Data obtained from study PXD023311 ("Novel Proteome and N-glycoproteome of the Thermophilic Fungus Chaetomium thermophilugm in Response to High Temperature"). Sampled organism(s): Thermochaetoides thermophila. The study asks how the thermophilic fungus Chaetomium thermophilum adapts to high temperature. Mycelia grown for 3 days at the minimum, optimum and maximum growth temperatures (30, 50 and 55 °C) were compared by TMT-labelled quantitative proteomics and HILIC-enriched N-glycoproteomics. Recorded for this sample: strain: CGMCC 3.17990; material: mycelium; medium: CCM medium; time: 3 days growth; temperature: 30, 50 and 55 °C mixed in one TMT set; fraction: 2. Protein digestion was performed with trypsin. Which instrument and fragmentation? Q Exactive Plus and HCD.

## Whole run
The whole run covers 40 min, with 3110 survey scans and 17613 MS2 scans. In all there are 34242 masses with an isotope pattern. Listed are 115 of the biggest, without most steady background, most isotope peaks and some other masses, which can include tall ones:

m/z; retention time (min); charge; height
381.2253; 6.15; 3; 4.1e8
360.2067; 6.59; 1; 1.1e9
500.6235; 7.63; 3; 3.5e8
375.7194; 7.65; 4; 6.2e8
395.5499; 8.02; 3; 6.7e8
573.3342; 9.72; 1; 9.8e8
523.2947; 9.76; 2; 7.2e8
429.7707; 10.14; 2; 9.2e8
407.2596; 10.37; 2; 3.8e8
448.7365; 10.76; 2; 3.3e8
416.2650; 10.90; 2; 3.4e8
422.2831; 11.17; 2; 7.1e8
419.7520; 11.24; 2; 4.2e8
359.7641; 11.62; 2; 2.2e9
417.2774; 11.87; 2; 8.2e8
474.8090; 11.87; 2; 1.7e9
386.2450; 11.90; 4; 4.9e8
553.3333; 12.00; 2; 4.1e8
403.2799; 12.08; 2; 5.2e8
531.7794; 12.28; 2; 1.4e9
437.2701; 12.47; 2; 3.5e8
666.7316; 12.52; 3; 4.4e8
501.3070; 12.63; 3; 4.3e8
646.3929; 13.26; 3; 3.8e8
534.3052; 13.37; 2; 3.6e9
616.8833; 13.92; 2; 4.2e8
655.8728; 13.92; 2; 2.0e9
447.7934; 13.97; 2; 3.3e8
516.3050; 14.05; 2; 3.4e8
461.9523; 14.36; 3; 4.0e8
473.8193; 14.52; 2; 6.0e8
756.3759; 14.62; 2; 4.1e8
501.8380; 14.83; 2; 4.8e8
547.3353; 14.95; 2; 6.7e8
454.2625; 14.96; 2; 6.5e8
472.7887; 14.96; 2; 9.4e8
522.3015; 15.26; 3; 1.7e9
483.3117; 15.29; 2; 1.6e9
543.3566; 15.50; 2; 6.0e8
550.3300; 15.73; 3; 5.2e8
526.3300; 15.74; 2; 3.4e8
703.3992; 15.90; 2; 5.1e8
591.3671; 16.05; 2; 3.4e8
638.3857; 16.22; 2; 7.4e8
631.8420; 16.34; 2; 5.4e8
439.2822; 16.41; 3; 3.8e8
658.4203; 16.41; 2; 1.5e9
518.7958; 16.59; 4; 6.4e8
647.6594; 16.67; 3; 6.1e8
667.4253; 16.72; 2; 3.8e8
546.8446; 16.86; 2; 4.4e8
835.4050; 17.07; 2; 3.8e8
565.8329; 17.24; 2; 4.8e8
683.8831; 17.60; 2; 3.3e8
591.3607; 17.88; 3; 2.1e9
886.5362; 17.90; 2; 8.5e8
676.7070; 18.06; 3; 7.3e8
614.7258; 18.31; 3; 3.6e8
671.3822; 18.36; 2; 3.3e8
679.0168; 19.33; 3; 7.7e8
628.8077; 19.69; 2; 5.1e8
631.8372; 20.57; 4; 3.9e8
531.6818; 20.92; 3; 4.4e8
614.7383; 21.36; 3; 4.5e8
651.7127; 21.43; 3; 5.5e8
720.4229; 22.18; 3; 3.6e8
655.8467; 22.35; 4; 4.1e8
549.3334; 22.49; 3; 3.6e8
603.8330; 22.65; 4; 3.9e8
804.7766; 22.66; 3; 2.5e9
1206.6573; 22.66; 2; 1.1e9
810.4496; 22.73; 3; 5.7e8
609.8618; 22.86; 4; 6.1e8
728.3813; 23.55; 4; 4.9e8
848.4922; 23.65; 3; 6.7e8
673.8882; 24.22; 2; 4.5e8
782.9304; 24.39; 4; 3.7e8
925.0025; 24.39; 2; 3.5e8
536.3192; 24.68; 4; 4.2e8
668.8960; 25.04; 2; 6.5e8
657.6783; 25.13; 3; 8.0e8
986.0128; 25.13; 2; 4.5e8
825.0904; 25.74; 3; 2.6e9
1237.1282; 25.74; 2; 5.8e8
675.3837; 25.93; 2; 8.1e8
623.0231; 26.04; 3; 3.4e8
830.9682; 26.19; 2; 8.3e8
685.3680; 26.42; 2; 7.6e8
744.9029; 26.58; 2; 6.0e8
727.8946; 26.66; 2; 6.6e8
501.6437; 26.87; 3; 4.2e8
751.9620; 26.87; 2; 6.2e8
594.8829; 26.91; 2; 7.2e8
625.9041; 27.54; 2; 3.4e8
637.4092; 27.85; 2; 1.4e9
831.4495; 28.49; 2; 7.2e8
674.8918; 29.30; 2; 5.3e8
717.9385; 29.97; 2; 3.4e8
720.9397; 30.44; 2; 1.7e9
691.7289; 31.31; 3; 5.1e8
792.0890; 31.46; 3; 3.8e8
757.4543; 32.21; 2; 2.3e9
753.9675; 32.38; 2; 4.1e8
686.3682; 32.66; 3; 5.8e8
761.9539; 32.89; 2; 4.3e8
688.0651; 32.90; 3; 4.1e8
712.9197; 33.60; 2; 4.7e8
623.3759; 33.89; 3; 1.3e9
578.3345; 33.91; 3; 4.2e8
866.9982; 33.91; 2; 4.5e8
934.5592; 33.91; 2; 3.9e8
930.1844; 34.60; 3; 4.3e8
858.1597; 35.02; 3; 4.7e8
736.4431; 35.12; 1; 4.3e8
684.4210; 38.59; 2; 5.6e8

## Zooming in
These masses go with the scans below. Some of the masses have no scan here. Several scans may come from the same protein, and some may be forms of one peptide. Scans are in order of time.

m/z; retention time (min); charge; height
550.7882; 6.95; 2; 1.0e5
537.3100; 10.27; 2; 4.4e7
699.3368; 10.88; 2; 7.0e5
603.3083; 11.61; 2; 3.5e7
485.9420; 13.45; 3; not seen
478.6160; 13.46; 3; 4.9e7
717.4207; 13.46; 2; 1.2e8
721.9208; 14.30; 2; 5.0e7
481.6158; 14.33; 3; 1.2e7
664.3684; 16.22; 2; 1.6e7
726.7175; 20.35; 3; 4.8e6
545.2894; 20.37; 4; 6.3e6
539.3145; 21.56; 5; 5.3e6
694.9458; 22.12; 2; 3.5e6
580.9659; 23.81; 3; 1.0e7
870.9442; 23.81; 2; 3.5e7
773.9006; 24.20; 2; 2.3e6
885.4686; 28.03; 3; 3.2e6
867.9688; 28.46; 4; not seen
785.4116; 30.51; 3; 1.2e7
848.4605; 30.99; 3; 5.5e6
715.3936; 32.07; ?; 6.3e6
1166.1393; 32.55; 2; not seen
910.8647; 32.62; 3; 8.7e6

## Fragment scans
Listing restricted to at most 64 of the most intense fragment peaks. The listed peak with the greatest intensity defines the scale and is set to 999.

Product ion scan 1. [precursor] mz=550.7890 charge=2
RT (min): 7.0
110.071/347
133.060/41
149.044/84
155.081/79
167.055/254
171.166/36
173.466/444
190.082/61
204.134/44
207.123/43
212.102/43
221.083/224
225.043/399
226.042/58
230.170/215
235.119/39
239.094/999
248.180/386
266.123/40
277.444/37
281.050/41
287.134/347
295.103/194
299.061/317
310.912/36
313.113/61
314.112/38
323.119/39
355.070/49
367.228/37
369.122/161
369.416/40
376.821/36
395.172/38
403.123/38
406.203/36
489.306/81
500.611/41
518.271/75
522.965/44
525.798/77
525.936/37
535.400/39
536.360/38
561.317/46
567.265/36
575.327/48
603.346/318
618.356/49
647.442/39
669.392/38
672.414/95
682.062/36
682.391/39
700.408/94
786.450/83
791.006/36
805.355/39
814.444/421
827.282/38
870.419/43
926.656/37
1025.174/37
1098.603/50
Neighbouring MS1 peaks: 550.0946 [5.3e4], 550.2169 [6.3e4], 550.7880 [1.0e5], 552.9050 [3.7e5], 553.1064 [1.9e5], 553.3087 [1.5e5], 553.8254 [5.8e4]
Proposed sequence: unknown

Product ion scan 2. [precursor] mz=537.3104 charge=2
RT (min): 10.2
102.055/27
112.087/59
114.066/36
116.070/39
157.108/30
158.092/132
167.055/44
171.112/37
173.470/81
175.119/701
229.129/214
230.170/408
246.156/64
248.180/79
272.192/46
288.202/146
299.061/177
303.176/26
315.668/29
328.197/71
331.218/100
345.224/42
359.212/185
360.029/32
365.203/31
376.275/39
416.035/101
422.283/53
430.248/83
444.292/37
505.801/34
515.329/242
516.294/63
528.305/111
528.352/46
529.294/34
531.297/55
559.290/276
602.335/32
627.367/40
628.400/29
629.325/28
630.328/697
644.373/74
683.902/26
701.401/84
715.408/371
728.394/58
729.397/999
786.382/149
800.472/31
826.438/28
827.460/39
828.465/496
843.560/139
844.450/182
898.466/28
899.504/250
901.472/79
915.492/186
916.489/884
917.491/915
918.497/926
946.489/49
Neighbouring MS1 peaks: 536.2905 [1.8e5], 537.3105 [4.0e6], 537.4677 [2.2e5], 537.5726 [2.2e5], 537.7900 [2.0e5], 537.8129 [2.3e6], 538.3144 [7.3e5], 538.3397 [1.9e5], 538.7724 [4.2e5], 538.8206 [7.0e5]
Proposed sequence: (+229.16)-EAEAVVAR (prob. 99%)
Protein: NAD-dependent epimerase/dehydratase domain-containing protein (CTHT_0024870, G0S5N2, Chaetomium thermophilum)
Annotated peaks: imm E (102.055); imm R-NH3 (112.087); y1-H2O (157.108); y1-NH3 (158.092); int. AV (171.112); y1 (175.119); y2-NH3 (229.129); tag ion (230.170); y2 (246.156); y3-NH3 (328.197); a1 (331.218); y3 (345.224); b1 (359.212); b2 (430.248); y4 (444.292); y5 (515.329); precursor-H2O(2+) (528.305); a3 (531.297); b3 (559.290); a4 (602.335); b4 (630.328); y6 (644.373); a5 (701.401); y7 (715.408); b5 (729.397); a6 (800.472); b6 (828.465); b7 (899.504)

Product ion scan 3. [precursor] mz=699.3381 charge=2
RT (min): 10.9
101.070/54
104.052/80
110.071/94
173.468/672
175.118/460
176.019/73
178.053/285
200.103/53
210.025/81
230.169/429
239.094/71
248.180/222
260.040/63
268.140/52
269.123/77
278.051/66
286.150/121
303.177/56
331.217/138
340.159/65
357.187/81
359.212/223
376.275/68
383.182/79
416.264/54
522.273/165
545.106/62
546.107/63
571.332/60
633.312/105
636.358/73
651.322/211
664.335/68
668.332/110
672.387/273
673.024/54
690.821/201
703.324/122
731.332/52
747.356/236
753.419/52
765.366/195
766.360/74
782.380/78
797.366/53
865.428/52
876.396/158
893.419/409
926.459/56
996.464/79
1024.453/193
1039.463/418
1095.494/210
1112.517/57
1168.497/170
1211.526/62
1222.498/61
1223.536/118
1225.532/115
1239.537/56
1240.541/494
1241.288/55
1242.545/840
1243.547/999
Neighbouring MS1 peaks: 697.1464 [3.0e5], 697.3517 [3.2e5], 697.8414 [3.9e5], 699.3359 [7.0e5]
Proposed sequence: (+229.16)-EYENQMAQR (prob. 99%)
Protein: ABC transporter domain-containing protein (CTHT_0041040, G0SA53, Chaetomium thermophilum)
Annotated peaks: imm Q (101.070); imm M (104.052); y1 (175.118); tag ion (230.169); y2-NH3 (286.150); y2 (303.177); a1 (331.217); y3-NH3 (357.187); b1 (359.212); b2 (522.273); y5 (633.312); b3 (651.322); precursor-NH3(2+) (690.821); y6 (747.356); b4 (765.366); a5 (865.428); y7 (876.396); b5 (893.419); a6 (996.464); b6 (1024.453); y8 (1039.463); b7 (1095.494)

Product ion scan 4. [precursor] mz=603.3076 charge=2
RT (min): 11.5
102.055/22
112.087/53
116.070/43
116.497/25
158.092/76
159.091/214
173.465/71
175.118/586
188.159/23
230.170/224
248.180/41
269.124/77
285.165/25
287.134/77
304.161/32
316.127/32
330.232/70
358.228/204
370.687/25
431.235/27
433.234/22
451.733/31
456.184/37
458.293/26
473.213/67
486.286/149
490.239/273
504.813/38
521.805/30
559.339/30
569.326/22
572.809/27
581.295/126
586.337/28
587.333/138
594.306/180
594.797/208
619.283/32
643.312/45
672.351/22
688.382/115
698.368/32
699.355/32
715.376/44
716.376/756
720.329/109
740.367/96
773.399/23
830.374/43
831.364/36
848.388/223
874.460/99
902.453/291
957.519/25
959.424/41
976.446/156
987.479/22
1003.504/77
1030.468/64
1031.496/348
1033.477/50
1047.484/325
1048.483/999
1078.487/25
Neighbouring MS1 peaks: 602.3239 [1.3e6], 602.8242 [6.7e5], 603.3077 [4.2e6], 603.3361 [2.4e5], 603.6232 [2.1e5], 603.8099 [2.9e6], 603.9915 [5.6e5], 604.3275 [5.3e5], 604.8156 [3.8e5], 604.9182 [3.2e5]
Proposed sequence: (+229.16)-QQTEWER (prob. 99%)
Protein: Putative mitochondrion protein (CTHT_0058180, G0SCR7, Chaetomium thermophilum)
Annotated peaks: imm E (102.055); imm R-NH3 (112.087); y1-NH3 (158.092); imm W (159.091); y1 (175.118); tag ion (230.170); y2-NH3 (287.134); y2 (304.161); int. EW (316.127); a1 (330.232); b1 (358.228); a2 (458.293); y3-NH3 (473.213); b2 (486.286); y3 (490.239); a3 (559.339); b3-H2O (569.326); b3 (587.333); precursor-H2O(2+) (594.306); precursor-NH3(2+) (594.797); y4 (619.283); a4 (688.382); b4-H2O (698.368); b4-NH3 (699.355); b4 (716.376); y5 (720.329); y6-H2O (830.374); y6-NH3 (831.364); y6 (848.388); a5 (874.460); b5 (902.453); a6 (1003.504); b6 (1031.496)

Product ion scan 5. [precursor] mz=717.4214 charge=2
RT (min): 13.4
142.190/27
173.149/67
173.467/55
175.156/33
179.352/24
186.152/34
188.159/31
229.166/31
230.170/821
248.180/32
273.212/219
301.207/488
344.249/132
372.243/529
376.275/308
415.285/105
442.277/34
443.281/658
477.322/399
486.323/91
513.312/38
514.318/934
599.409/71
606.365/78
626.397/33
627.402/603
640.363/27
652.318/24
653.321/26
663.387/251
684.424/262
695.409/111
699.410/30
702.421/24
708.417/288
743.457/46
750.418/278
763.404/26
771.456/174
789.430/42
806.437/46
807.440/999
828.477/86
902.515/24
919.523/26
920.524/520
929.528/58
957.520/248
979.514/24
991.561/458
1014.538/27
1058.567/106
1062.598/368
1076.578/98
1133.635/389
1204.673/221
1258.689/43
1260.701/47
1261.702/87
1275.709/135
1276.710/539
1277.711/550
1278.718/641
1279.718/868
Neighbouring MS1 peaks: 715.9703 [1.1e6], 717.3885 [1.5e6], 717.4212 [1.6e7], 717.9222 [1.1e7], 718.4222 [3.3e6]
Proposed sequence: (+229.16)-AAAALGSGETK(+229.16) (prob. 99%)
Protein: Succinyl-CoA:3-ketoacid-coenzyme A transferase (CTHT_0017510, G0S2K1, Chaetomium thermophilum)
Annotated peaks: tag ion (230.170); a1 (273.212); b1 (301.207); a2 (344.249); b2 (372.243); y1 (376.275); a3 (415.285); b3 (443.281); y2 (477.322); a4 (486.323); b4 (514.318); a5 (599.409); y3 (606.365); b5 (627.402); y4 (663.387); b6 (684.424); precursor-H2O(2+) (708.417); a7 (743.457); y5 (750.418); b7 (771.456); y6-H2O (789.430); y6 (807.440); b8 (828.477); y7-H2O (902.515); y7 (920.524); a9 (929.528); b9 (957.520); y8 (991.561); b10 (1058.567); y9 (1062.598); y10 (1133.635)

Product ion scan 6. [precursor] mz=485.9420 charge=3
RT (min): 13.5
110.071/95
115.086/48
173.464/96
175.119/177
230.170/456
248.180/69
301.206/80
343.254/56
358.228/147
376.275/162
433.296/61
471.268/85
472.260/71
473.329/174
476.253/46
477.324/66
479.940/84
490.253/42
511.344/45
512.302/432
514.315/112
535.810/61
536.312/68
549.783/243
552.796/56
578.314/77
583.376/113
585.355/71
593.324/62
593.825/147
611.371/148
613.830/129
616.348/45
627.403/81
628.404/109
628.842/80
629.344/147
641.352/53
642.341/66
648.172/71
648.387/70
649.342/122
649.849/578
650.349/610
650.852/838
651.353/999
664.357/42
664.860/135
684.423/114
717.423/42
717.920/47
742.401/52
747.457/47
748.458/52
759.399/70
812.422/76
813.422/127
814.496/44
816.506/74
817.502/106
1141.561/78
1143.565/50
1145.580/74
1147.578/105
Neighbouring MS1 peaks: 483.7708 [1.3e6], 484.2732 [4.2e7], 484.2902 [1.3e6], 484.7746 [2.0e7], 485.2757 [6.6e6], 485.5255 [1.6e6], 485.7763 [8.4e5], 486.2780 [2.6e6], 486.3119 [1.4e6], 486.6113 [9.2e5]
Proposed sequence: (+229.16)-AAAALGSGETK(+229.16) + a sodium ion in place of a proton (+21.982 Da) (site open) (prob. 40%) or none of these (prob. 60%)
Protein: Succinyl-CoA:3-ketoacid-coenzyme A transferase (CTHT_0017510, G0S2K1, Chaetomium thermophilum), if the peptide is right
Annotated peaks: tag ion (230.170); b1 (301.206); y1 (376.275); y2 (477.324); precursor-H2O(3+) (479.940); b4 (514.315); y10(2+) (578.314); b5 (627.403); b6 (684.423)

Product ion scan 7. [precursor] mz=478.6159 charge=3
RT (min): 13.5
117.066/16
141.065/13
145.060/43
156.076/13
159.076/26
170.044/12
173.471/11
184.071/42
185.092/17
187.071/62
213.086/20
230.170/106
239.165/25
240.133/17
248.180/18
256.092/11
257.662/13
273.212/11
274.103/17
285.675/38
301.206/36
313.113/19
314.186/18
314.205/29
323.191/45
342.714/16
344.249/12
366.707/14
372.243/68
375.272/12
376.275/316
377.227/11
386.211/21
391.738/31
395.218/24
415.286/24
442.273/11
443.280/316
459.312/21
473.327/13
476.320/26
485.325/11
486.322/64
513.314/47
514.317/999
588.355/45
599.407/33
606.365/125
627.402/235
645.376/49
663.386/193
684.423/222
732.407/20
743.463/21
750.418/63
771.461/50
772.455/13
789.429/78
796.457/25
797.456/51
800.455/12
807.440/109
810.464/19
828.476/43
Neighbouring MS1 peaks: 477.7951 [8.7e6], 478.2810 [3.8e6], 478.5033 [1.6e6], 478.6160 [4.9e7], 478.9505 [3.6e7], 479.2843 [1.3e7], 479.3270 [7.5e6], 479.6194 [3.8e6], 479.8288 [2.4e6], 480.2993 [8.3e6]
The same neutral mass as scan 5, in a different charge state and at about the same time. Recurring here: that scan's b6, b7, b8, y1, y3, y4, y5 and y6.
Proposed sequence: (+229.16)-AAAALGSGETK(+229.16) (prob. 99%)
Protein: Succinyl-CoA:3-ketoacid-coenzyme A transferase (CTHT_0017510, G0S2K1, Chaetomium thermophilum)
Annotated peaks: int. GS-CO (117.066); int. GS (145.060); int. GE-CO (159.076); int. GE (187.071); tag ion (230.170); y2(2+) (239.165); int. SGE-H2O (256.092); a1 (273.212); int. SGE (274.103); b1 (301.206); y4-H2O(2+) (323.191); a2 (344.249); y5-H2O(2+) (366.707); b2 (372.243); y1 (376.275); y6-H2O(2+) (395.218); a3 (415.286); b3 (443.280); y2-H2O (459.312); a4 (486.322); b4 (514.317); y3-H2O (588.355); a5 (599.407); y3 (606.365); b5 (627.402); y4-H2O (645.376); y4 (663.386); b6 (684.423); y5-H2O (732.407); a7 (743.463); y5 (750.418); b7 (771.461); y6-H2O (789.429); y6 (807.440); b8-H2O (810.464); b8 (828.476)

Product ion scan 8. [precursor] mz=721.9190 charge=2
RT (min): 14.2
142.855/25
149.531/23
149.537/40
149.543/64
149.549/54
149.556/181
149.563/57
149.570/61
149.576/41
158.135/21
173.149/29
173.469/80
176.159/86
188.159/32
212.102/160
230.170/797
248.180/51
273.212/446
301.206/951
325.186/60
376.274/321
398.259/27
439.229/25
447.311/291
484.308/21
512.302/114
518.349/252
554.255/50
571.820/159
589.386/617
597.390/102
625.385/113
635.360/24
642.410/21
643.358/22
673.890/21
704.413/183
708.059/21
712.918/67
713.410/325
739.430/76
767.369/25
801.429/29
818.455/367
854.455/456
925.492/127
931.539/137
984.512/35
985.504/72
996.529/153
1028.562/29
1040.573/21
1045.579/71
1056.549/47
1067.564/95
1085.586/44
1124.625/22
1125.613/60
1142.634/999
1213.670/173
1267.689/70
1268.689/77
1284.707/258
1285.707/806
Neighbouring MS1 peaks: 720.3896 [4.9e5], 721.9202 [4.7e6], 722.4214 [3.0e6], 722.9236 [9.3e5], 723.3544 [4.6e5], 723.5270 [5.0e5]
Proposed sequence: (+229.16)-APNINDAAAK(+229.16) (prob. 99%)
Protein: Putative pyridoxal phosphate binding protein (CTHT_0003130, G0RZJ0, Chaetomium thermophilum)
Annotated peaks: int. PN (212.102); tag ion (230.170); a1 (273.212); b1 (301.206); int. PNI (325.186); y1 (376.274); b2 (398.259); int. PNIN (439.229); y2 (447.311); a3 (484.308); b3 (512.302); y3 (518.349); int. PNIND (554.255); y9(2+) (571.820); y4 (589.386); a4 (597.390); b4 (625.385); y5 (704.413); precursor-H2O(2+) (712.918); precursor-NH3(2+) (713.410); b5 (739.430); y6-NH3 (801.429); y6 (818.455); b6 (854.455); b7 (925.492); y7 (931.539); b8 (996.529); y8-NH3 (1028.562); y8 (1045.579); b9 (1067.564); y9-H2O (1124.625); y9-NH3 (1125.613); y9 (1142.634)

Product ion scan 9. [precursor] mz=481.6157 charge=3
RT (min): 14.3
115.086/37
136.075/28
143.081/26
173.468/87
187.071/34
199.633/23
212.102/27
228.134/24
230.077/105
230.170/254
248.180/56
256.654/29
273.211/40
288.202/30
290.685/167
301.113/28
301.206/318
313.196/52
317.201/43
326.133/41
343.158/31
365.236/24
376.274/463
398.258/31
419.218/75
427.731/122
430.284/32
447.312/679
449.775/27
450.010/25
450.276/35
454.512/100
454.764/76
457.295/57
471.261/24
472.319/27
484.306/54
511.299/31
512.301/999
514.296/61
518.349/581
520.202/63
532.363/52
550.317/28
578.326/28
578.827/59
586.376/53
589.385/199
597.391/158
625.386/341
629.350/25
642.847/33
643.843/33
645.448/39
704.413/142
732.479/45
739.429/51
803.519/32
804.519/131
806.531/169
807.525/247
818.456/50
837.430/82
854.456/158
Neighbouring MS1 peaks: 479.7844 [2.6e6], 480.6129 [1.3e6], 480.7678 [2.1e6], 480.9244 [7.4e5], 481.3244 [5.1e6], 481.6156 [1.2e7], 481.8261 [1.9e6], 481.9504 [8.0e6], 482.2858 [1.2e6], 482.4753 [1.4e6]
The same neutral mass as scan 8, in a different charge state and at about the same time. The peaks in common include that scan's b5, b6, y1, y2, y3, y4, y5 and y6.
Proposed sequence: (+229.16)-APNINDAAAK(+229.16) (prob. 99%)
Protein: Putative pyridoxal phosphate binding protein (CTHT_0003130, G0RZJ0, Chaetomium thermophilum)
Annotated peaks: int. AA-CO (115.086); int. AA (143.081); int. DA (187.071); int. PN (212.102); int. NI (228.134); int. ND (230.077); tag ion (230.170); a1 (273.211); int. NDA (301.113); b1 (301.206); int. IND (343.158); y1 (376.274); b2 (398.258); y2-NH3 (430.284); y2 (447.312); a3 (484.306); b3 (512.301); y3 (518.349); y4 (589.385); a4 (597.391); b4 (625.386); y5 (704.413); b5 (739.429); y6 (818.456); b6-NH3 (837.430); b6 (854.456)

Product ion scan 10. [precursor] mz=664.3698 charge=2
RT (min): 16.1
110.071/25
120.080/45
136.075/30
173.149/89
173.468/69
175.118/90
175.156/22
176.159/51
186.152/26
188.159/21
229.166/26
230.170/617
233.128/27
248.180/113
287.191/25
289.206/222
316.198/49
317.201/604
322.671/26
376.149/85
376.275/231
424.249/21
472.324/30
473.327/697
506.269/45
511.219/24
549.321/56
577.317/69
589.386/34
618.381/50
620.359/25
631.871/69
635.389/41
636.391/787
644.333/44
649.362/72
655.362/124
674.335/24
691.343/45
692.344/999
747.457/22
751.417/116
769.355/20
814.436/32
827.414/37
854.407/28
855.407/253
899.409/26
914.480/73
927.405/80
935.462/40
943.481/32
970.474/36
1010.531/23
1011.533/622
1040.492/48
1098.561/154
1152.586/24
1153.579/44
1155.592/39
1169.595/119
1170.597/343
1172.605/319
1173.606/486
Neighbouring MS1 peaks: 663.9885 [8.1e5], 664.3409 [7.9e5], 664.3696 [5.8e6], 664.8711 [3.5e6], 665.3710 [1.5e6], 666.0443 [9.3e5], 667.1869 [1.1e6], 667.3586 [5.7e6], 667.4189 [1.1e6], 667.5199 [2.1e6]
Proposed sequence: (+229.16)-SPYDYPK(+229.16) (prob. 99%)
Protein: N-acetyltransferase domain-containing protein (CTHT_0063490, G0SEE8, Chaetomium thermophilum)
Annotated peaks: imm Y (136.075); tag ion (230.170); a1 (289.206); b1 (317.201); int. PYD (376.149); y1 (376.275); y2 (473.327); y6(2+) (506.269); a3 (549.321); b3 (577.317); y3-H2O (618.381); y3 (636.391); precursor-H2O(2+) (655.362); b4-H2O (674.335); b4 (692.344); y4 (751.417); a5 (827.414); b5 (855.407); y5 (914.480); y6 (1011.533)

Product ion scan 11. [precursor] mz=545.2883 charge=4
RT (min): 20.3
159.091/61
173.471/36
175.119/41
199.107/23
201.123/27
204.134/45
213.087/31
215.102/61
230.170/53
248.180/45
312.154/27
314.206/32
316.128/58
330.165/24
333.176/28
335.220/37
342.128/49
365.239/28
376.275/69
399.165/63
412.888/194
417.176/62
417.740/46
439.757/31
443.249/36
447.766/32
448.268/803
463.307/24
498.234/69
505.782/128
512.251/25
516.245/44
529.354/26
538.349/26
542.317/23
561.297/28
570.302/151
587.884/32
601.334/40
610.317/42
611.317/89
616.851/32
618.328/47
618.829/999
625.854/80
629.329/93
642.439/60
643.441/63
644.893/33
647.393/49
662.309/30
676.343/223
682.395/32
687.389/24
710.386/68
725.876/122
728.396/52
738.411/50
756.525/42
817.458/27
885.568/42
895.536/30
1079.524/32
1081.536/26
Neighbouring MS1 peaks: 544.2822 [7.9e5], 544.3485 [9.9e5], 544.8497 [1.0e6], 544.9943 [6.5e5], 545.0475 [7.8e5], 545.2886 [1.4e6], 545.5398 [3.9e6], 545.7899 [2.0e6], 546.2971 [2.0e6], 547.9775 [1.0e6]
Proposed sequence: WETVLVVDPEDPEHK(+229.16)R (prob. 98%)
Protein: Putative mitochondrion protein (CTHT_0058180, G0SCR7, Chaetomium thermophilum)
Annotated peaks: imm W (159.091); y1 (175.119); int. TV (201.123); int. DP (213.087); int. VD (215.102); tag ion (230.170); int. VDP (312.154); int. TVL (314.206); b2 (316.128); int. ETV (330.165); y3(2+) (335.220); int. DPE (342.128); b3-H2O (399.165); y8(3+) (412.888); b3 (417.176); y5-NH3(2+) (439.757); int. ETVL (443.249); y5(2+) (448.268); b4-H2O (498.234); y6(2+) (505.782); b4 (516.245); y7-H2O(2+) (561.297); y7(2+) (570.302); a5 (601.334); y8-NH3(2+) (610.317); b5-H2O (611.317); y8(2+) (618.829); b5 (629.329); y9(2+) (676.343); b6-H2O (710.386); y10(2+) (725.876); b6 (728.396); y5 (895.536)

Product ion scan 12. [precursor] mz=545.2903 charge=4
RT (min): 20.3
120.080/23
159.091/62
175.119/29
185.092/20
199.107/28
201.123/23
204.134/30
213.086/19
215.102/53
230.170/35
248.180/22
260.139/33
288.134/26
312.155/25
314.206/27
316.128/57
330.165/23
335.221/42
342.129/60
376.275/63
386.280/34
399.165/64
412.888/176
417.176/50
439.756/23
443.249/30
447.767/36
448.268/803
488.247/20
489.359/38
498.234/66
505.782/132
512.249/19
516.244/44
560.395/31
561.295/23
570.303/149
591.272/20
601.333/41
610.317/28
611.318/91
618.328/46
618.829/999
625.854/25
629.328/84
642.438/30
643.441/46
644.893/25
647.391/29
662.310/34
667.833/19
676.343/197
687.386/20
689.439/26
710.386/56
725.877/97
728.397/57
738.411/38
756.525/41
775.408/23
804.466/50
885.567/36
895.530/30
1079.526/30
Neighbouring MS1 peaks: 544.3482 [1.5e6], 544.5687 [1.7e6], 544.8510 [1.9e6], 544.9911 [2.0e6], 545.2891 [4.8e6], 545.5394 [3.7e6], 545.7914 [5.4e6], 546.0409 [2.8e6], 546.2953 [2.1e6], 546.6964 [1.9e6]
Same precursor as scan 11 and at about the same time. The peaks in common include that scan's y5, y5(2+), y6(2+), y7(2+), y8(2+), y8(3+), y9(2+) and y10(2+).
Proposed sequence: WETVLVVDPEDPEHK(+229.16)R (prob. 98%)
Protein: Putative mitochondrion protein (CTHT_0058180, G0SCR7, Chaetomium thermophilum)
Annotated peaks: imm W (159.091); y1 (175.119); int. DP-CO (185.092); int. TV (201.123); int. DP (213.086); int. VD (215.102); tag ion (230.170); a2 (288.134); int. VDP (312.155); int. TVL (314.206); b2 (316.128); int. ETV (330.165); y3(2+) (335.221); int. DPE (342.129); b3-H2O (399.165); y8(3+) (412.888); b3 (417.176); y5-NH3(2+) (439.756); int. ETVL (443.249); y5(2+) (448.268); a4 (488.247); b4-H2O (498.234); y6(2+) (505.782); b4 (516.244); y7-H2O(2+) (561.295); y7(2+) (570.303); a5 (601.333); y8-NH3(2+) (610.317); b5-H2O (611.318); y8(2+) (618.829); b5 (629.328); y9-NH3(2+) (667.833); y9(2+) (676.343); b6-H2O (710.386); y10(2+) (725.877); b6 (728.397); y11(2+) (775.408); y5 (895.530)

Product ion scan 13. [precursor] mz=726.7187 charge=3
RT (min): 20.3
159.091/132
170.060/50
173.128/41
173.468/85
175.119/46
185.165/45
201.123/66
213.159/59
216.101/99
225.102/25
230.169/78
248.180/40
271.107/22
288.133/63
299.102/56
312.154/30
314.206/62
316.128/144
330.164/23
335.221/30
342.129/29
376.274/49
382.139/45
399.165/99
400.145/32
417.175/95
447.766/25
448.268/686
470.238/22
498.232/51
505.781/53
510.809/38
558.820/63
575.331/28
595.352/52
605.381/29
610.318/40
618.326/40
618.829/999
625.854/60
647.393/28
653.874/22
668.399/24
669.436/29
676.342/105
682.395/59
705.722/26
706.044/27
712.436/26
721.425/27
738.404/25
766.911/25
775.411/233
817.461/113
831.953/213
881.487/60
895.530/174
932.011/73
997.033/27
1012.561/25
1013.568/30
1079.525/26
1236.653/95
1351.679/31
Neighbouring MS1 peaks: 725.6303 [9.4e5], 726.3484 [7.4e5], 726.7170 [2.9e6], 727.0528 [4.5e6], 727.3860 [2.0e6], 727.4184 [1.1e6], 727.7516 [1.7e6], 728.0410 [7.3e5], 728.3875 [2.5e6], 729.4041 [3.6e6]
The same neutral mass as scan 12, in a different charge state and at about the same time. Recurring here: scan 12's y1, y3(2+), y5, y5(2+), y6(2+), y8(2+), y9(2+) and y11(2+).
Proposed sequence: WETVLVVDPEDPEHK(+229.16)R (prob. 99%)
Protein: Putative mitochondrion protein (CTHT_0058180, G0SCR7, Chaetomium thermophilum)
Annotated peaks: imm W (159.091); int. TV-CO (173.128); y1 (175.119); int. VL-CO (185.165); int. TV (201.123); int. VL (213.159); tag ion (230.169); a2 (288.133); int. VDP (312.154); int. TVL (314.206); b2 (316.128); int. ETV (330.164); y3(2+) (335.221); int. DPE (342.129); b3-H2O (399.165); b3 (417.175); y5(2+) (448.268); b4-H2O (498.232); y6(2+) (505.781); y8-NH3(2+) (610.318); y8(2+) (618.829); y3 (669.436); y9(2+) (676.342); y11(2+) (775.411); y12(2+) (831.953); y13(2+) (881.487); y5 (895.530); y14(2+) (932.011); y8 (1236.653); y9 (1351.679)

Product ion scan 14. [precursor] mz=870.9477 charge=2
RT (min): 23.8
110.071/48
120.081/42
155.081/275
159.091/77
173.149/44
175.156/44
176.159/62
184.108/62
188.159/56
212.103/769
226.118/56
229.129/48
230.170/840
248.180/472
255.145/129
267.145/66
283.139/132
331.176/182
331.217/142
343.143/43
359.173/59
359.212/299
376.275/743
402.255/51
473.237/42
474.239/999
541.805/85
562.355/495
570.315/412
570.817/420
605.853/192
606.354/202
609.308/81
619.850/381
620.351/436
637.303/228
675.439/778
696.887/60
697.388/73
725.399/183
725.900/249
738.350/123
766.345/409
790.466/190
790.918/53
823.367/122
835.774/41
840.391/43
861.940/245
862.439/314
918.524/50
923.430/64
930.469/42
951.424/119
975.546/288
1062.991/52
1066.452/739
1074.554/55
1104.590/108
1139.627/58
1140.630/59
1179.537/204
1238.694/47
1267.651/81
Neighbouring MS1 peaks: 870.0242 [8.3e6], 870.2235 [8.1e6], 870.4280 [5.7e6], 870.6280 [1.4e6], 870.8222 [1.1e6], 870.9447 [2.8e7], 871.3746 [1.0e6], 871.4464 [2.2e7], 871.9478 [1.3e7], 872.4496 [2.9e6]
Proposed sequence: (+229.16)-EDYEGQDLWK(+229.16) (prob. 99%)
Protein: Putative mitochondrion protein (CTHT_0058180, G0SCR7, Chaetomium thermophilum)
Annotated peaks: imm W (159.091); tag ion (230.170); a1 (331.217); b1 (359.212); y1 (376.275); b2 (474.239); y2 (562.355); a3 (609.308); b3 (637.303); y3 (675.439); a4 (738.350); b4 (766.345); y4 (790.466); b5 (823.367); precursor-H2O(2+) (861.940); precursor-NH3(2+) (862.439); y5 (918.524); a6 (923.430); b6 (951.424); y6 (975.546); b7 (1066.452); y7 (1104.590); b8 (1179.537); y8 (1267.651)

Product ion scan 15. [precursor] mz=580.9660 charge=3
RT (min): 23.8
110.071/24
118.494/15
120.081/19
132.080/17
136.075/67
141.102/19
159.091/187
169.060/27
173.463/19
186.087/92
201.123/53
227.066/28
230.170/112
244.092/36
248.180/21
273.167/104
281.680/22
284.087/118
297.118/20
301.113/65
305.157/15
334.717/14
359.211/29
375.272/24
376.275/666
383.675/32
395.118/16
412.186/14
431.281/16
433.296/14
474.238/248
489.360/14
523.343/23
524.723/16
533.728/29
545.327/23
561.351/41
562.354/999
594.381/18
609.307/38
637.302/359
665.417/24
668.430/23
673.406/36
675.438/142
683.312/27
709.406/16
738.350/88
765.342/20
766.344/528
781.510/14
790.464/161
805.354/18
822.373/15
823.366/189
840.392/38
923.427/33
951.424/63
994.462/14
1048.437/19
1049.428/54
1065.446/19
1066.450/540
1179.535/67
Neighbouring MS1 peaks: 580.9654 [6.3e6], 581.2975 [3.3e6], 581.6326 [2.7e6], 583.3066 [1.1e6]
Same neutral mass as scan 14, at another charge and at about the same time. The peaks in common include scan 14's b5, b6, b7, b8, y1, y2, y3 and y4.
Proposed sequence: (+229.16)-EDYEGQDLWK(+229.16) (prob. 99%)
Protein: Putative mitochondrion protein (CTHT_0058180, G0SCR7, Chaetomium thermophilum)
Annotated peaks: imm Y (136.075); imm W (159.091); int. GQ (186.087); tag ion (230.170); int. QD (244.092); y2-NH3(2+) (273.167); y2(2+) (281.680); int. GQD (301.113); b1 (359.211); y1 (376.275); b2 (474.238); y2-NH3 (545.327); y2 (562.354); a3 (609.307); b3 (637.302); y3 (675.438); a4 (738.350); b4 (766.344); y4 (790.464); b5-H2O (805.354); b5 (823.366); a6 (923.427); b6 (951.424); b7-H2O (1048.437); b7-NH3 (1049.428); b7 (1066.450); b8 (1179.535)

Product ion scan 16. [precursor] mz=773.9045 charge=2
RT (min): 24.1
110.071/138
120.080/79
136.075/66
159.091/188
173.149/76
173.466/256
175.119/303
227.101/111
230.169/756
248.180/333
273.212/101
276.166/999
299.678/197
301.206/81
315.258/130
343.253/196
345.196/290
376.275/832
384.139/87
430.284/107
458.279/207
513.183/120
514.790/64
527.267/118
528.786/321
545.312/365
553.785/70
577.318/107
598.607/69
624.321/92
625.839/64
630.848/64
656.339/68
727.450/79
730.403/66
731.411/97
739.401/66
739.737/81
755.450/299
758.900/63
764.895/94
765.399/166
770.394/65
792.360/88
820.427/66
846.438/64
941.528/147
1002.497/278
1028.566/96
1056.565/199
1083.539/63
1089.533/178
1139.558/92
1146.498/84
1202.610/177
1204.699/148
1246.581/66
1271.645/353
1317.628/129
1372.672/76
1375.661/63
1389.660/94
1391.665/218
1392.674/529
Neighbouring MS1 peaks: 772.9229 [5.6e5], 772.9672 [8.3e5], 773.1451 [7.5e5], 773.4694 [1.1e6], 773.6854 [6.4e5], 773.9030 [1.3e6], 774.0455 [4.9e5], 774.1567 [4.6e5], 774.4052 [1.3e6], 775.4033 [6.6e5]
Proposed sequence: (+229.16)-DLSPIWSQDTR (prob. 99%)
Protein: Tyrosinase copper-binding domain-containing protein (CTHT_0047000, G0S9S6, Chaetomium thermophilum)
Annotated peaks: imm W (159.091); y1 (175.119); tag ion (230.169); y2 (276.166); b1 (345.196); a2 (430.284); b2 (458.279); b3 (545.312); a5 (727.450); b5 (755.450); precursor-H2O(2+) (764.895); precursor-NH3(2+) (765.399); y6 (792.360); b6 (941.528); y8 (1002.497); b7 (1028.566); y9 (1089.533); y10 (1202.610); b9 (1271.645)

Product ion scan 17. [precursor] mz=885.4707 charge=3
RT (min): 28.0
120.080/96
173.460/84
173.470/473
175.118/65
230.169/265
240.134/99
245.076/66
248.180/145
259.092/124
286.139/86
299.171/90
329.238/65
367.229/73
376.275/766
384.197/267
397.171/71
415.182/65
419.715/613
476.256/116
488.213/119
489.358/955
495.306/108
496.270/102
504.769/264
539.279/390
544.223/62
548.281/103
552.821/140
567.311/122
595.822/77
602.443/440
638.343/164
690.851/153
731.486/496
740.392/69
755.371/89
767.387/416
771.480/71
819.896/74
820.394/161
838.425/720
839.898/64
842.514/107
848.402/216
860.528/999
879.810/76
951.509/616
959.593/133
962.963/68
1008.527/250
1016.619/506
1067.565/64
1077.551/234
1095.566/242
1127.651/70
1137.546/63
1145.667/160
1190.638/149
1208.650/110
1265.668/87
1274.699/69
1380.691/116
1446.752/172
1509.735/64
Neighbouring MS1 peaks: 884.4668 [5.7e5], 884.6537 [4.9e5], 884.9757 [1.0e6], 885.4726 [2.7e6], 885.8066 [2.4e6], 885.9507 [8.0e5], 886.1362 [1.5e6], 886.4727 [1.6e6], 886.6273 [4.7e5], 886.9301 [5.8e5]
Proposed sequence: (+229.16)-HEAAEALGSLGDEEGVEEILK(+229.16) (prob. 99%)
Protein: Deoxyhypusine hydroxylase (LIA1, G0S556, Chaetomium thermophilum)
Annotated peaks: tag ion (230.169); int. DE (245.076); int. EE (259.092); int. LGD (286.139); b1 (367.229); y1 (376.275); b5(2+) (384.197); int. LGDE (415.182); b6(2+) (419.715); b7(2+) (476.256); y2 (489.358); b2 (496.270); b8(2+) (504.769); b9-H2O(2+) (539.279); b9(2+) (548.281); b3 (567.311); b10-H2O(2+) (595.822); y3 (602.443); b4 (638.343); b12(2+) (690.851); y4 (731.486); b13(2+) (755.371); b5 (767.387); b14(2+) (819.896); b6 (838.425); y5-H2O (842.514); b15(2+) (848.402); y5 (860.528); b7 (951.509); y6 (959.593); b8 (1008.527); y7 (1016.619); a9 (1067.565); b9-H2O (1077.551); b9 (1095.566); y8-H2O (1127.651); y8 (1145.667); b10-H2O (1190.638); b10 (1208.650); b11 (1265.668); y9 (1274.699); b12 (1380.691); y11 (1446.752); b13 (1509.735)

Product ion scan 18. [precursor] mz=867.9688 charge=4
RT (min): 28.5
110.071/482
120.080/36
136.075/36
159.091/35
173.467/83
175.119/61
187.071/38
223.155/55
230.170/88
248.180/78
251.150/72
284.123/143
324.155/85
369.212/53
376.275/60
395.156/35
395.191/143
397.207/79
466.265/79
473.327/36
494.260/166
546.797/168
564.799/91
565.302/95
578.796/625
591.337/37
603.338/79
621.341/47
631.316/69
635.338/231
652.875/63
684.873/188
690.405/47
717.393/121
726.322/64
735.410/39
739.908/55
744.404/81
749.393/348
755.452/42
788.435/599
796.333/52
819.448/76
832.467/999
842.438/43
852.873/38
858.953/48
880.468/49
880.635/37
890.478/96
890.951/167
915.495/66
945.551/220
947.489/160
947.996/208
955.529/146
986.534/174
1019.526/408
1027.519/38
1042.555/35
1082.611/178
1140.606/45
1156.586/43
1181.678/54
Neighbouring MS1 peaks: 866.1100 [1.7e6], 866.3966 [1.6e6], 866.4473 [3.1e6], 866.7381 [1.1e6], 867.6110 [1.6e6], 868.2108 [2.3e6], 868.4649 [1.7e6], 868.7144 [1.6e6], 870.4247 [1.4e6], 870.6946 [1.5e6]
Proposed sequence: (+229.16)-M(+15.99)TIVEAEHIVEPGEIPPEAVHLPGIYVQR (prob. 90%)
Protein: Succinyl-CoA:3-ketoacid-coenzyme A transferase (CTHT_0017510, G0S2K1, Chaetomium thermophilum)
Annotated peaks: imm H (110.071); imm Y (136.075); y1 (175.119); int. GE (187.071); int. HI-CO (223.155); tag ion (230.170); int. HI (251.150); int. EPG (284.123); int. PPE (324.155); int. PPEA (395.191); int. PGEI (397.207); int. PGEIP (494.260); b8(2+) (578.796); b3 (591.337); int. PPEAVH (631.316); b9(2+) (635.338); b10(2+) (684.873); b4 (690.405); y6 (735.410); y13(2+) (739.908); b11(2+) (749.393); b5-CH4SO (755.452); y14(2+) (788.435); b5 (819.448); y7 (832.467); b6 (890.478); b14(2+) (890.951); y8 (945.551); b15(2+) (947.489); b15(2+) 13C (947.996); b7-CH4SO (955.529); y18(2+) (986.534); b7 (1019.526); y9 (1082.611); b8 (1156.586); y10 (1181.678)

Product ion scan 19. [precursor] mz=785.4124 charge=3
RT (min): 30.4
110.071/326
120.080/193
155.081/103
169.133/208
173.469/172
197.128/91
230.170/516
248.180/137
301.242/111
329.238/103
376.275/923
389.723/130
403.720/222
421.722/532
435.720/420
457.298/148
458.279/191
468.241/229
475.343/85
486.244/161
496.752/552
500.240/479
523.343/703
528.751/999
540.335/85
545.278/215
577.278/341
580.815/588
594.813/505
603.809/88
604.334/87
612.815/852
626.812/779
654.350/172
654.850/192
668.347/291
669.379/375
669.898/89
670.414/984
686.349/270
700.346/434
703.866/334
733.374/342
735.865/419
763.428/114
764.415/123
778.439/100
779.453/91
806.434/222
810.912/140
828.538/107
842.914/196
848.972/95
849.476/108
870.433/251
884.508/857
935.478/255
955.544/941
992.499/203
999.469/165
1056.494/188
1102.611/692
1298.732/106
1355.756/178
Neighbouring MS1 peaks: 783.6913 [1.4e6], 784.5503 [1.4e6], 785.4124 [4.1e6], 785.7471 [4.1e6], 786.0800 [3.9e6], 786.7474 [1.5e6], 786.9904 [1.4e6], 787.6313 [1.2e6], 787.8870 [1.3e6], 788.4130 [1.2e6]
Proposed sequence: (+229.16)-VQM(+15.99)EHEGPVFAVDFFK(+229.16) (prob. 99%)
Protein: mRNA export factor GLE2 (GLE2, G0SEA3, Chaetomium thermophilum)
Annotated peaks: imm H (110.071); imm F (120.080); int. GP (155.081); int. PV-CO (169.133); int. PV (197.128); tag ion (230.170); a1 (301.242); b1 (329.238); y1 (376.275); b5(2+) (435.720); b2 (457.298); b6(2+) (500.240); y2 (523.343); b7(2+) (528.751); b3-CH4SO (540.335); b8(2+) (577.278); b3 (604.334); b9(2+) (626.812); y10-H2O(2+) (669.379); y3 (670.414); b10(2+) (700.346); b4 (733.374); b11(2+) (735.865); b5-CH4SO (806.434); b13(2+) (842.914); b5 (870.433); y5 (884.508); b6-CH4SO (935.478); y6 (955.544); b7-CH4SO (992.499); b6 (999.469); b7 (1056.494); y7 (1102.611); y9 (1298.732); y10 (1355.756)

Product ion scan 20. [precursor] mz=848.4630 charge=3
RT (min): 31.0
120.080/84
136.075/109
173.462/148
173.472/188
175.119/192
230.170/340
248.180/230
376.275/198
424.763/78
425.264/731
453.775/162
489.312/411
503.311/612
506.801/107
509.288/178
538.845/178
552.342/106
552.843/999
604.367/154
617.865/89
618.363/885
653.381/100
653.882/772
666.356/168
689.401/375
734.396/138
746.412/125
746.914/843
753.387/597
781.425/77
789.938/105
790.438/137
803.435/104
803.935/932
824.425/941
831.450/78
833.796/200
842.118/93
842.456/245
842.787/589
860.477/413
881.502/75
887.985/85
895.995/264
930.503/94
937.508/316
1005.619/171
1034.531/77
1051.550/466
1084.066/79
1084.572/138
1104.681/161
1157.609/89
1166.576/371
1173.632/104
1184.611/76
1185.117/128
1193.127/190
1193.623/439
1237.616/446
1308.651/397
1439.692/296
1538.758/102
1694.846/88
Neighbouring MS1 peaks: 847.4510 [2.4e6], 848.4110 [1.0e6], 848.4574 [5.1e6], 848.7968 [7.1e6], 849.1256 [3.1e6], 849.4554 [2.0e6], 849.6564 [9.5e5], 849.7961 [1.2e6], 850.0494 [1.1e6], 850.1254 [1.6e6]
Proposed sequence: (+229.16)-FK(+229.16)DGVVMAADNLASYGSLAR (prob. 99%)
Protein: Proteasome subunit beta (CTHT_0003730, G0RZP8, Chaetomium thermophilum)
Annotated peaks: imm F (120.080); imm Y (136.075); y1 (175.119); tag ion (230.170); b3(2+) (425.264); b4(2+) (453.775); b5(2+) (503.311); b6(2+) (552.843); b7(2+) (618.363); b8(2+) (653.882); y6 (666.356); b9(2+) (689.401); b10(2+) (746.914); y7 (753.387); b11(2+) (803.935); y8 (824.425); precursor-H2O(3+) (842.456); precursor-NH3(3+) (842.787); b12(2+) (860.477); b13(2+) (895.995); b14-H2O(2+) (930.503); y9 (937.508); b5 (1005.619); y10-NH3 (1034.531); y10 (1051.550); y19(2+) (1084.066); y19(2+) 13C (1084.572); b6 (1104.681); y11 (1166.576); y12 (1237.616); y13 (1308.651); y14 (1439.692); y15 (1538.758); y17 (1694.846)

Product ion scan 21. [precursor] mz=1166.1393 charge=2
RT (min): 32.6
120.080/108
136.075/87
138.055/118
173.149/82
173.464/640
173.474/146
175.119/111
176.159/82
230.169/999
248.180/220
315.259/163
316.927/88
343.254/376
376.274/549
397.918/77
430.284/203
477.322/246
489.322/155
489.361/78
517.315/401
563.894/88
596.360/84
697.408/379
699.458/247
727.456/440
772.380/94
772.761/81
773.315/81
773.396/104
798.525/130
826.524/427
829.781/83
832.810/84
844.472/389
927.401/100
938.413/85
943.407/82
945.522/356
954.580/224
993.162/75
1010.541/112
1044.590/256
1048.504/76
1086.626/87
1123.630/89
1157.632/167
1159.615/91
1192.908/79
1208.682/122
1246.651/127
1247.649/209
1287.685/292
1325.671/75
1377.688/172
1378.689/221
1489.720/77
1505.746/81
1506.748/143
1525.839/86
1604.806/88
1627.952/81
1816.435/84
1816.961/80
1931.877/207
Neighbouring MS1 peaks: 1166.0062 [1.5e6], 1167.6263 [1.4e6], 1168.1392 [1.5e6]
Proposed sequence: (+229.16)-LSSPIVQMSDVTFGYTK(+229.16) (prob. 99%)
Protein: ABC transporter domain-containing protein (CTHT_0041040, G0SA53, Chaetomium thermophilum)
Annotated peaks: imm F (120.080); imm Y (136.075); tag ion (230.169); a1 (315.259); b1 (343.254); y1 (376.274); b2 (430.284); y2 (477.322); a3 (489.322); b3 (517.315); b4-H2O (596.360); y4 (697.408); a5 (699.458); b5 (727.456); a6 (798.525); b6 (826.524); y5 (844.472); y6 (945.522); b7 (954.580); y7 (1044.590); precursor-NH3(2+) (1157.632); y8 (1159.615); y9 (1246.651); b10 (1287.685); y10 (1377.688); y10 13C (1378.689); y11 (1505.746); y11 13C (1506.748); y12 (1604.806)

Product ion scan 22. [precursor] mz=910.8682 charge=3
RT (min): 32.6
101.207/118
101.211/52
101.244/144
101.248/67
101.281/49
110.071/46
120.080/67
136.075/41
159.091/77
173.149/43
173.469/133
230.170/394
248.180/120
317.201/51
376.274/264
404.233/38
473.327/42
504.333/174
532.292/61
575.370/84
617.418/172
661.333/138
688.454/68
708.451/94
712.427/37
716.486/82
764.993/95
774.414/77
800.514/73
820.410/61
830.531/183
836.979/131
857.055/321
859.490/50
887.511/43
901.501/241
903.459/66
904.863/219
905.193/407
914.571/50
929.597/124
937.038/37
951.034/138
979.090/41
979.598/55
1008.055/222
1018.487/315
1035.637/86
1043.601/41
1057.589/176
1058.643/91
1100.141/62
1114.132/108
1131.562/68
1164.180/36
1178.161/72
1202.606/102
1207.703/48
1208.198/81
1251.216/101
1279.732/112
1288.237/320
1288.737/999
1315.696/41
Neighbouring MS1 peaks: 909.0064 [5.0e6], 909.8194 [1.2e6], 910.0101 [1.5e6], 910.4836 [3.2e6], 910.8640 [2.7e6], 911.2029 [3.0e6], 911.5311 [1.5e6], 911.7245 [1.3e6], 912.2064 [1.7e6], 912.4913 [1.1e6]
Proposed sequence: (+229.16)-SSQELEDLALK(+229.16)EVNVLQK(+229.16) (prob. 99%)
Protein: Tyrosinase copper-binding domain-containing protein (CTHT_0047000, G0S9S6, Chaetomium thermophilum)
Annotated peaks: tag ion (230.170); b1 (317.201); y1 (376.274); b2 (404.233); y2 (504.333); b3 (532.292); y3 (617.418); b4 (661.333); y8(2+) (708.451); y4 (716.486); y9(2+) (764.993); b5 (774.414); y10(2+) (800.514); y5 (830.531); b11(2+) (836.979); y11(2+) (857.055); b12(2+) (901.501); b6 (903.459); precursor-H2O(3+) (904.863); precursor-NH3(3+) (905.193); y12(2+) (914.571); y6 (929.597); b13(2+) (951.034); y13(2+) (979.090); y13(2+) 13C (979.598); b14(2+) (1008.055); b7 (1018.487); y14(2+) (1035.637); b15(2+) (1057.589); y7 (1058.643); b16(2+) (1114.132); b8 (1131.562); y16(2+) (1164.180); b17(2+) (1178.161); b9 (1202.606); y17(2+) (1207.703); y17(2+) 13C (1208.198); b10 (1315.696)

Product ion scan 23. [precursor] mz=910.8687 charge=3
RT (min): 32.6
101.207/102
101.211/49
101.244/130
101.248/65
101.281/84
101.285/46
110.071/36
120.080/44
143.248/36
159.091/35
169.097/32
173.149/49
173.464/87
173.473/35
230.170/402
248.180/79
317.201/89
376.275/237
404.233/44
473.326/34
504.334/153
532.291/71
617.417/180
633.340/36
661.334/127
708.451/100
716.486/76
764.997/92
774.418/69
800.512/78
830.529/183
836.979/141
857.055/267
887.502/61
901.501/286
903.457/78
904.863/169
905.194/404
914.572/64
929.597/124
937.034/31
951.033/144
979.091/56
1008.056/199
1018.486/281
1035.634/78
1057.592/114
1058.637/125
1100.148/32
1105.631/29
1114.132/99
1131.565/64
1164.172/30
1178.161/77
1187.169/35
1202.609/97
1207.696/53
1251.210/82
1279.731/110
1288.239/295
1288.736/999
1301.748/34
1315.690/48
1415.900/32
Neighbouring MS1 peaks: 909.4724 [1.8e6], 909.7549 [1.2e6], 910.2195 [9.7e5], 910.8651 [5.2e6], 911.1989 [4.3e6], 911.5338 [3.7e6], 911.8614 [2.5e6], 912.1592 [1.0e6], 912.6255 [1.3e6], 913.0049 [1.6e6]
The same precursor as scan 22 and at about the same time. The peaks in common include that scan's y9(2+), y10(2+), y11(2+), y12(2+), y13(2+), y14(2+), y16(2+) and y17(2+).
Proposed sequence: (+229.16)-SSQELEDLALK(+229.16)EVNVLQK(+229.16) (prob. 99%)
Protein: Tyrosinase copper-binding domain-containing protein (CTHT_0047000, G0S9S6, Chaetomium thermophilum)
Annotated peaks: tag ion (230.170); b1 (317.201); y1 (376.275); b2 (404.233); y2 (504.334); b3 (532.291); y3 (617.417); a4 (633.340); b4 (661.334); y8(2+) (708.451); y4 (716.486); y9(2+) (764.997); b5 (774.418); y10(2+) (800.512); y5 (830.529); b11(2+) (836.979); y11(2+) (857.055); b12(2+) (901.501); b6 (903.457); precursor-H2O(3+) (904.863); precursor-NH3(3+) (905.194); y12(2+) (914.572); y6 (929.597); b13(2+) (951.033); y13(2+) (979.091); b14(2+) (1008.056); b7 (1018.486); y14(2+) (1035.634); b15(2+) (1057.592); y7 (1058.637); y15(2+) (1100.148); b16(2+) (1114.132); b8 (1131.565); y16(2+) (1164.172); b17(2+) (1178.161); b9 (1202.609); y17(2+) (1207.696); b10 (1315.690); y8 (1415.900)

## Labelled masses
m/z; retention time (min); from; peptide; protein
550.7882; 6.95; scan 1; unassigned; -
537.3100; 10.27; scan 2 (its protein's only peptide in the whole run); (+229.16)-EAEAVVAR; NAD-dependent epimerase/dehydratase domain-containing protein (G0S5N2) (rests on one peptide)
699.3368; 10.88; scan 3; (+229.16)-EYENQMAQR; ABC transporter domain-containing protein (G0SA53)
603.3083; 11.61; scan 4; (+229.16)-QQTEWER; Putative mitochondrion protein (G0SCR7)
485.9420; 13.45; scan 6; (+229.16)-AAAALGSGETK(+229.16), carrying a sodium ion in place of a proton (+21.982 Da) at an undetermined site (only a guess); Succinyl-CoA:3-ketoacid-coenzyme A transferase (G0S2K1), if the peptide is right
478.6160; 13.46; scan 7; (+229.16)-AAAALGSGETK(+229.16); Succinyl-CoA:3-ketoacid-coenzyme A transferase (G0S2K1)
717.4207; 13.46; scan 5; (+229.16)-AAAALGSGETK(+229.16); Succinyl-CoA:3-ketoacid-coenzyme A transferase (G0S2K1)
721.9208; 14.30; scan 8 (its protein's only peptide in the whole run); (+229.16)-APNINDAAAK(+229.16); Putative pyridoxal phosphate binding protein (G0RZJ0) (rests on one peptide)
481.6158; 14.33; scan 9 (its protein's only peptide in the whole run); (+229.16)-APNINDAAAK(+229.16); Putative pyridoxal phosphate binding protein (G0RZJ0) (rests on one peptide)
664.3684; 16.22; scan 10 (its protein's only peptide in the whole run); (+229.16)-SPYDYPK(+229.16); N-acetyltransferase domain-containing protein (G0SEE8) (rests on one peptide)
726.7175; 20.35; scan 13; WETVLVVDPEDPEHK(+229.16)R; Putative mitochondrion protein (G0SCR7)
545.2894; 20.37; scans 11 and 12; WETVLVVDPEDPEHK(+229.16)R; Putative mitochondrion protein (G0SCR7)
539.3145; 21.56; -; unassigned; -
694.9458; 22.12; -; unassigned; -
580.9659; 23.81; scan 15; (+229.16)-EDYEGQDLWK(+229.16); Putative mitochondrion protein (G0SCR7)
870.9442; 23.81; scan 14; (+229.16)-EDYEGQDLWK(+229.16); Putative mitochondrion protein (G0SCR7)
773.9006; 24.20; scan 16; (+229.16)-DLSPIWSQDTR; Tyrosinase copper-binding domain-containing protein (G0S9S6)
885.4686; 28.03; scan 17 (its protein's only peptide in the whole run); (+229.16)-HEAAEALGSLGDEEGVEEILK(+229.16); LIA1 (rests on one peptide)
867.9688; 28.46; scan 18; (+229.16)-M(+15.99)TIVEAEHIVEPGEIPPEAVHLPGIYVQR; Succinyl-CoA:3-ketoacid-coenzyme A transferase (G0S2K1)
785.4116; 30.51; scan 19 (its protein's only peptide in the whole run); (+229.16)-VQM(+15.99)EHEGPVFAVDFFK(+229.16); GLE2 (rests on one peptide)
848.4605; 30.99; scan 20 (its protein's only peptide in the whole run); (+229.16)-FK(+229.16)DGVVMAADNLASYGSLAR; Proteasome subunit beta (G0RZP8) (rests on one peptide)
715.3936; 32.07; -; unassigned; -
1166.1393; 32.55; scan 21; (+229.16)-LSSPIVQMSDVTFGYTK(+229.16); ABC transporter domain-containing protein (G0SA53)
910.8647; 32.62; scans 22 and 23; (+229.16)-SSQELEDLALK(+229.16)EVNVLQK(+229.16); Tyrosinase copper-binding domain-containing protein (G0S9S6)

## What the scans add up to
- Scans 3 and 21: 2 peptides of ABC transporter domain-containing protein (CTHT_0041040, G0SA53, Chaetomium thermophilum). These scans cover residues 465-473 and 525-541 of its 750 residues.
- Scans 4, 11, 12, 13, 14 and 15: 3 peptides of Putative mitochondrion protein (CTHT_0058180, G0SCR7, Chaetomium thermophilum). These scans cover residues 101-107, 180-195 and 204-213 of its 240 residues.
- Scans 5, 7 and 18: 2 peptides of Succinyl-CoA:3-ketoacid-coenzyme A transferase (CTHT_0017510, G0S2K1, Chaetomium thermophilum). These scans cover residues 240-268 and 296-306 of its 523 residues. Scan 6 may belong here too.
- Scans 16, 22 and 23: 2 peptides of Tyrosinase copper-binding domain-containing protein (CTHT_0047000, G0S9S6, Chaetomium thermophilum). These scans cover residues 33-50 and 258-268 of its 392 residues.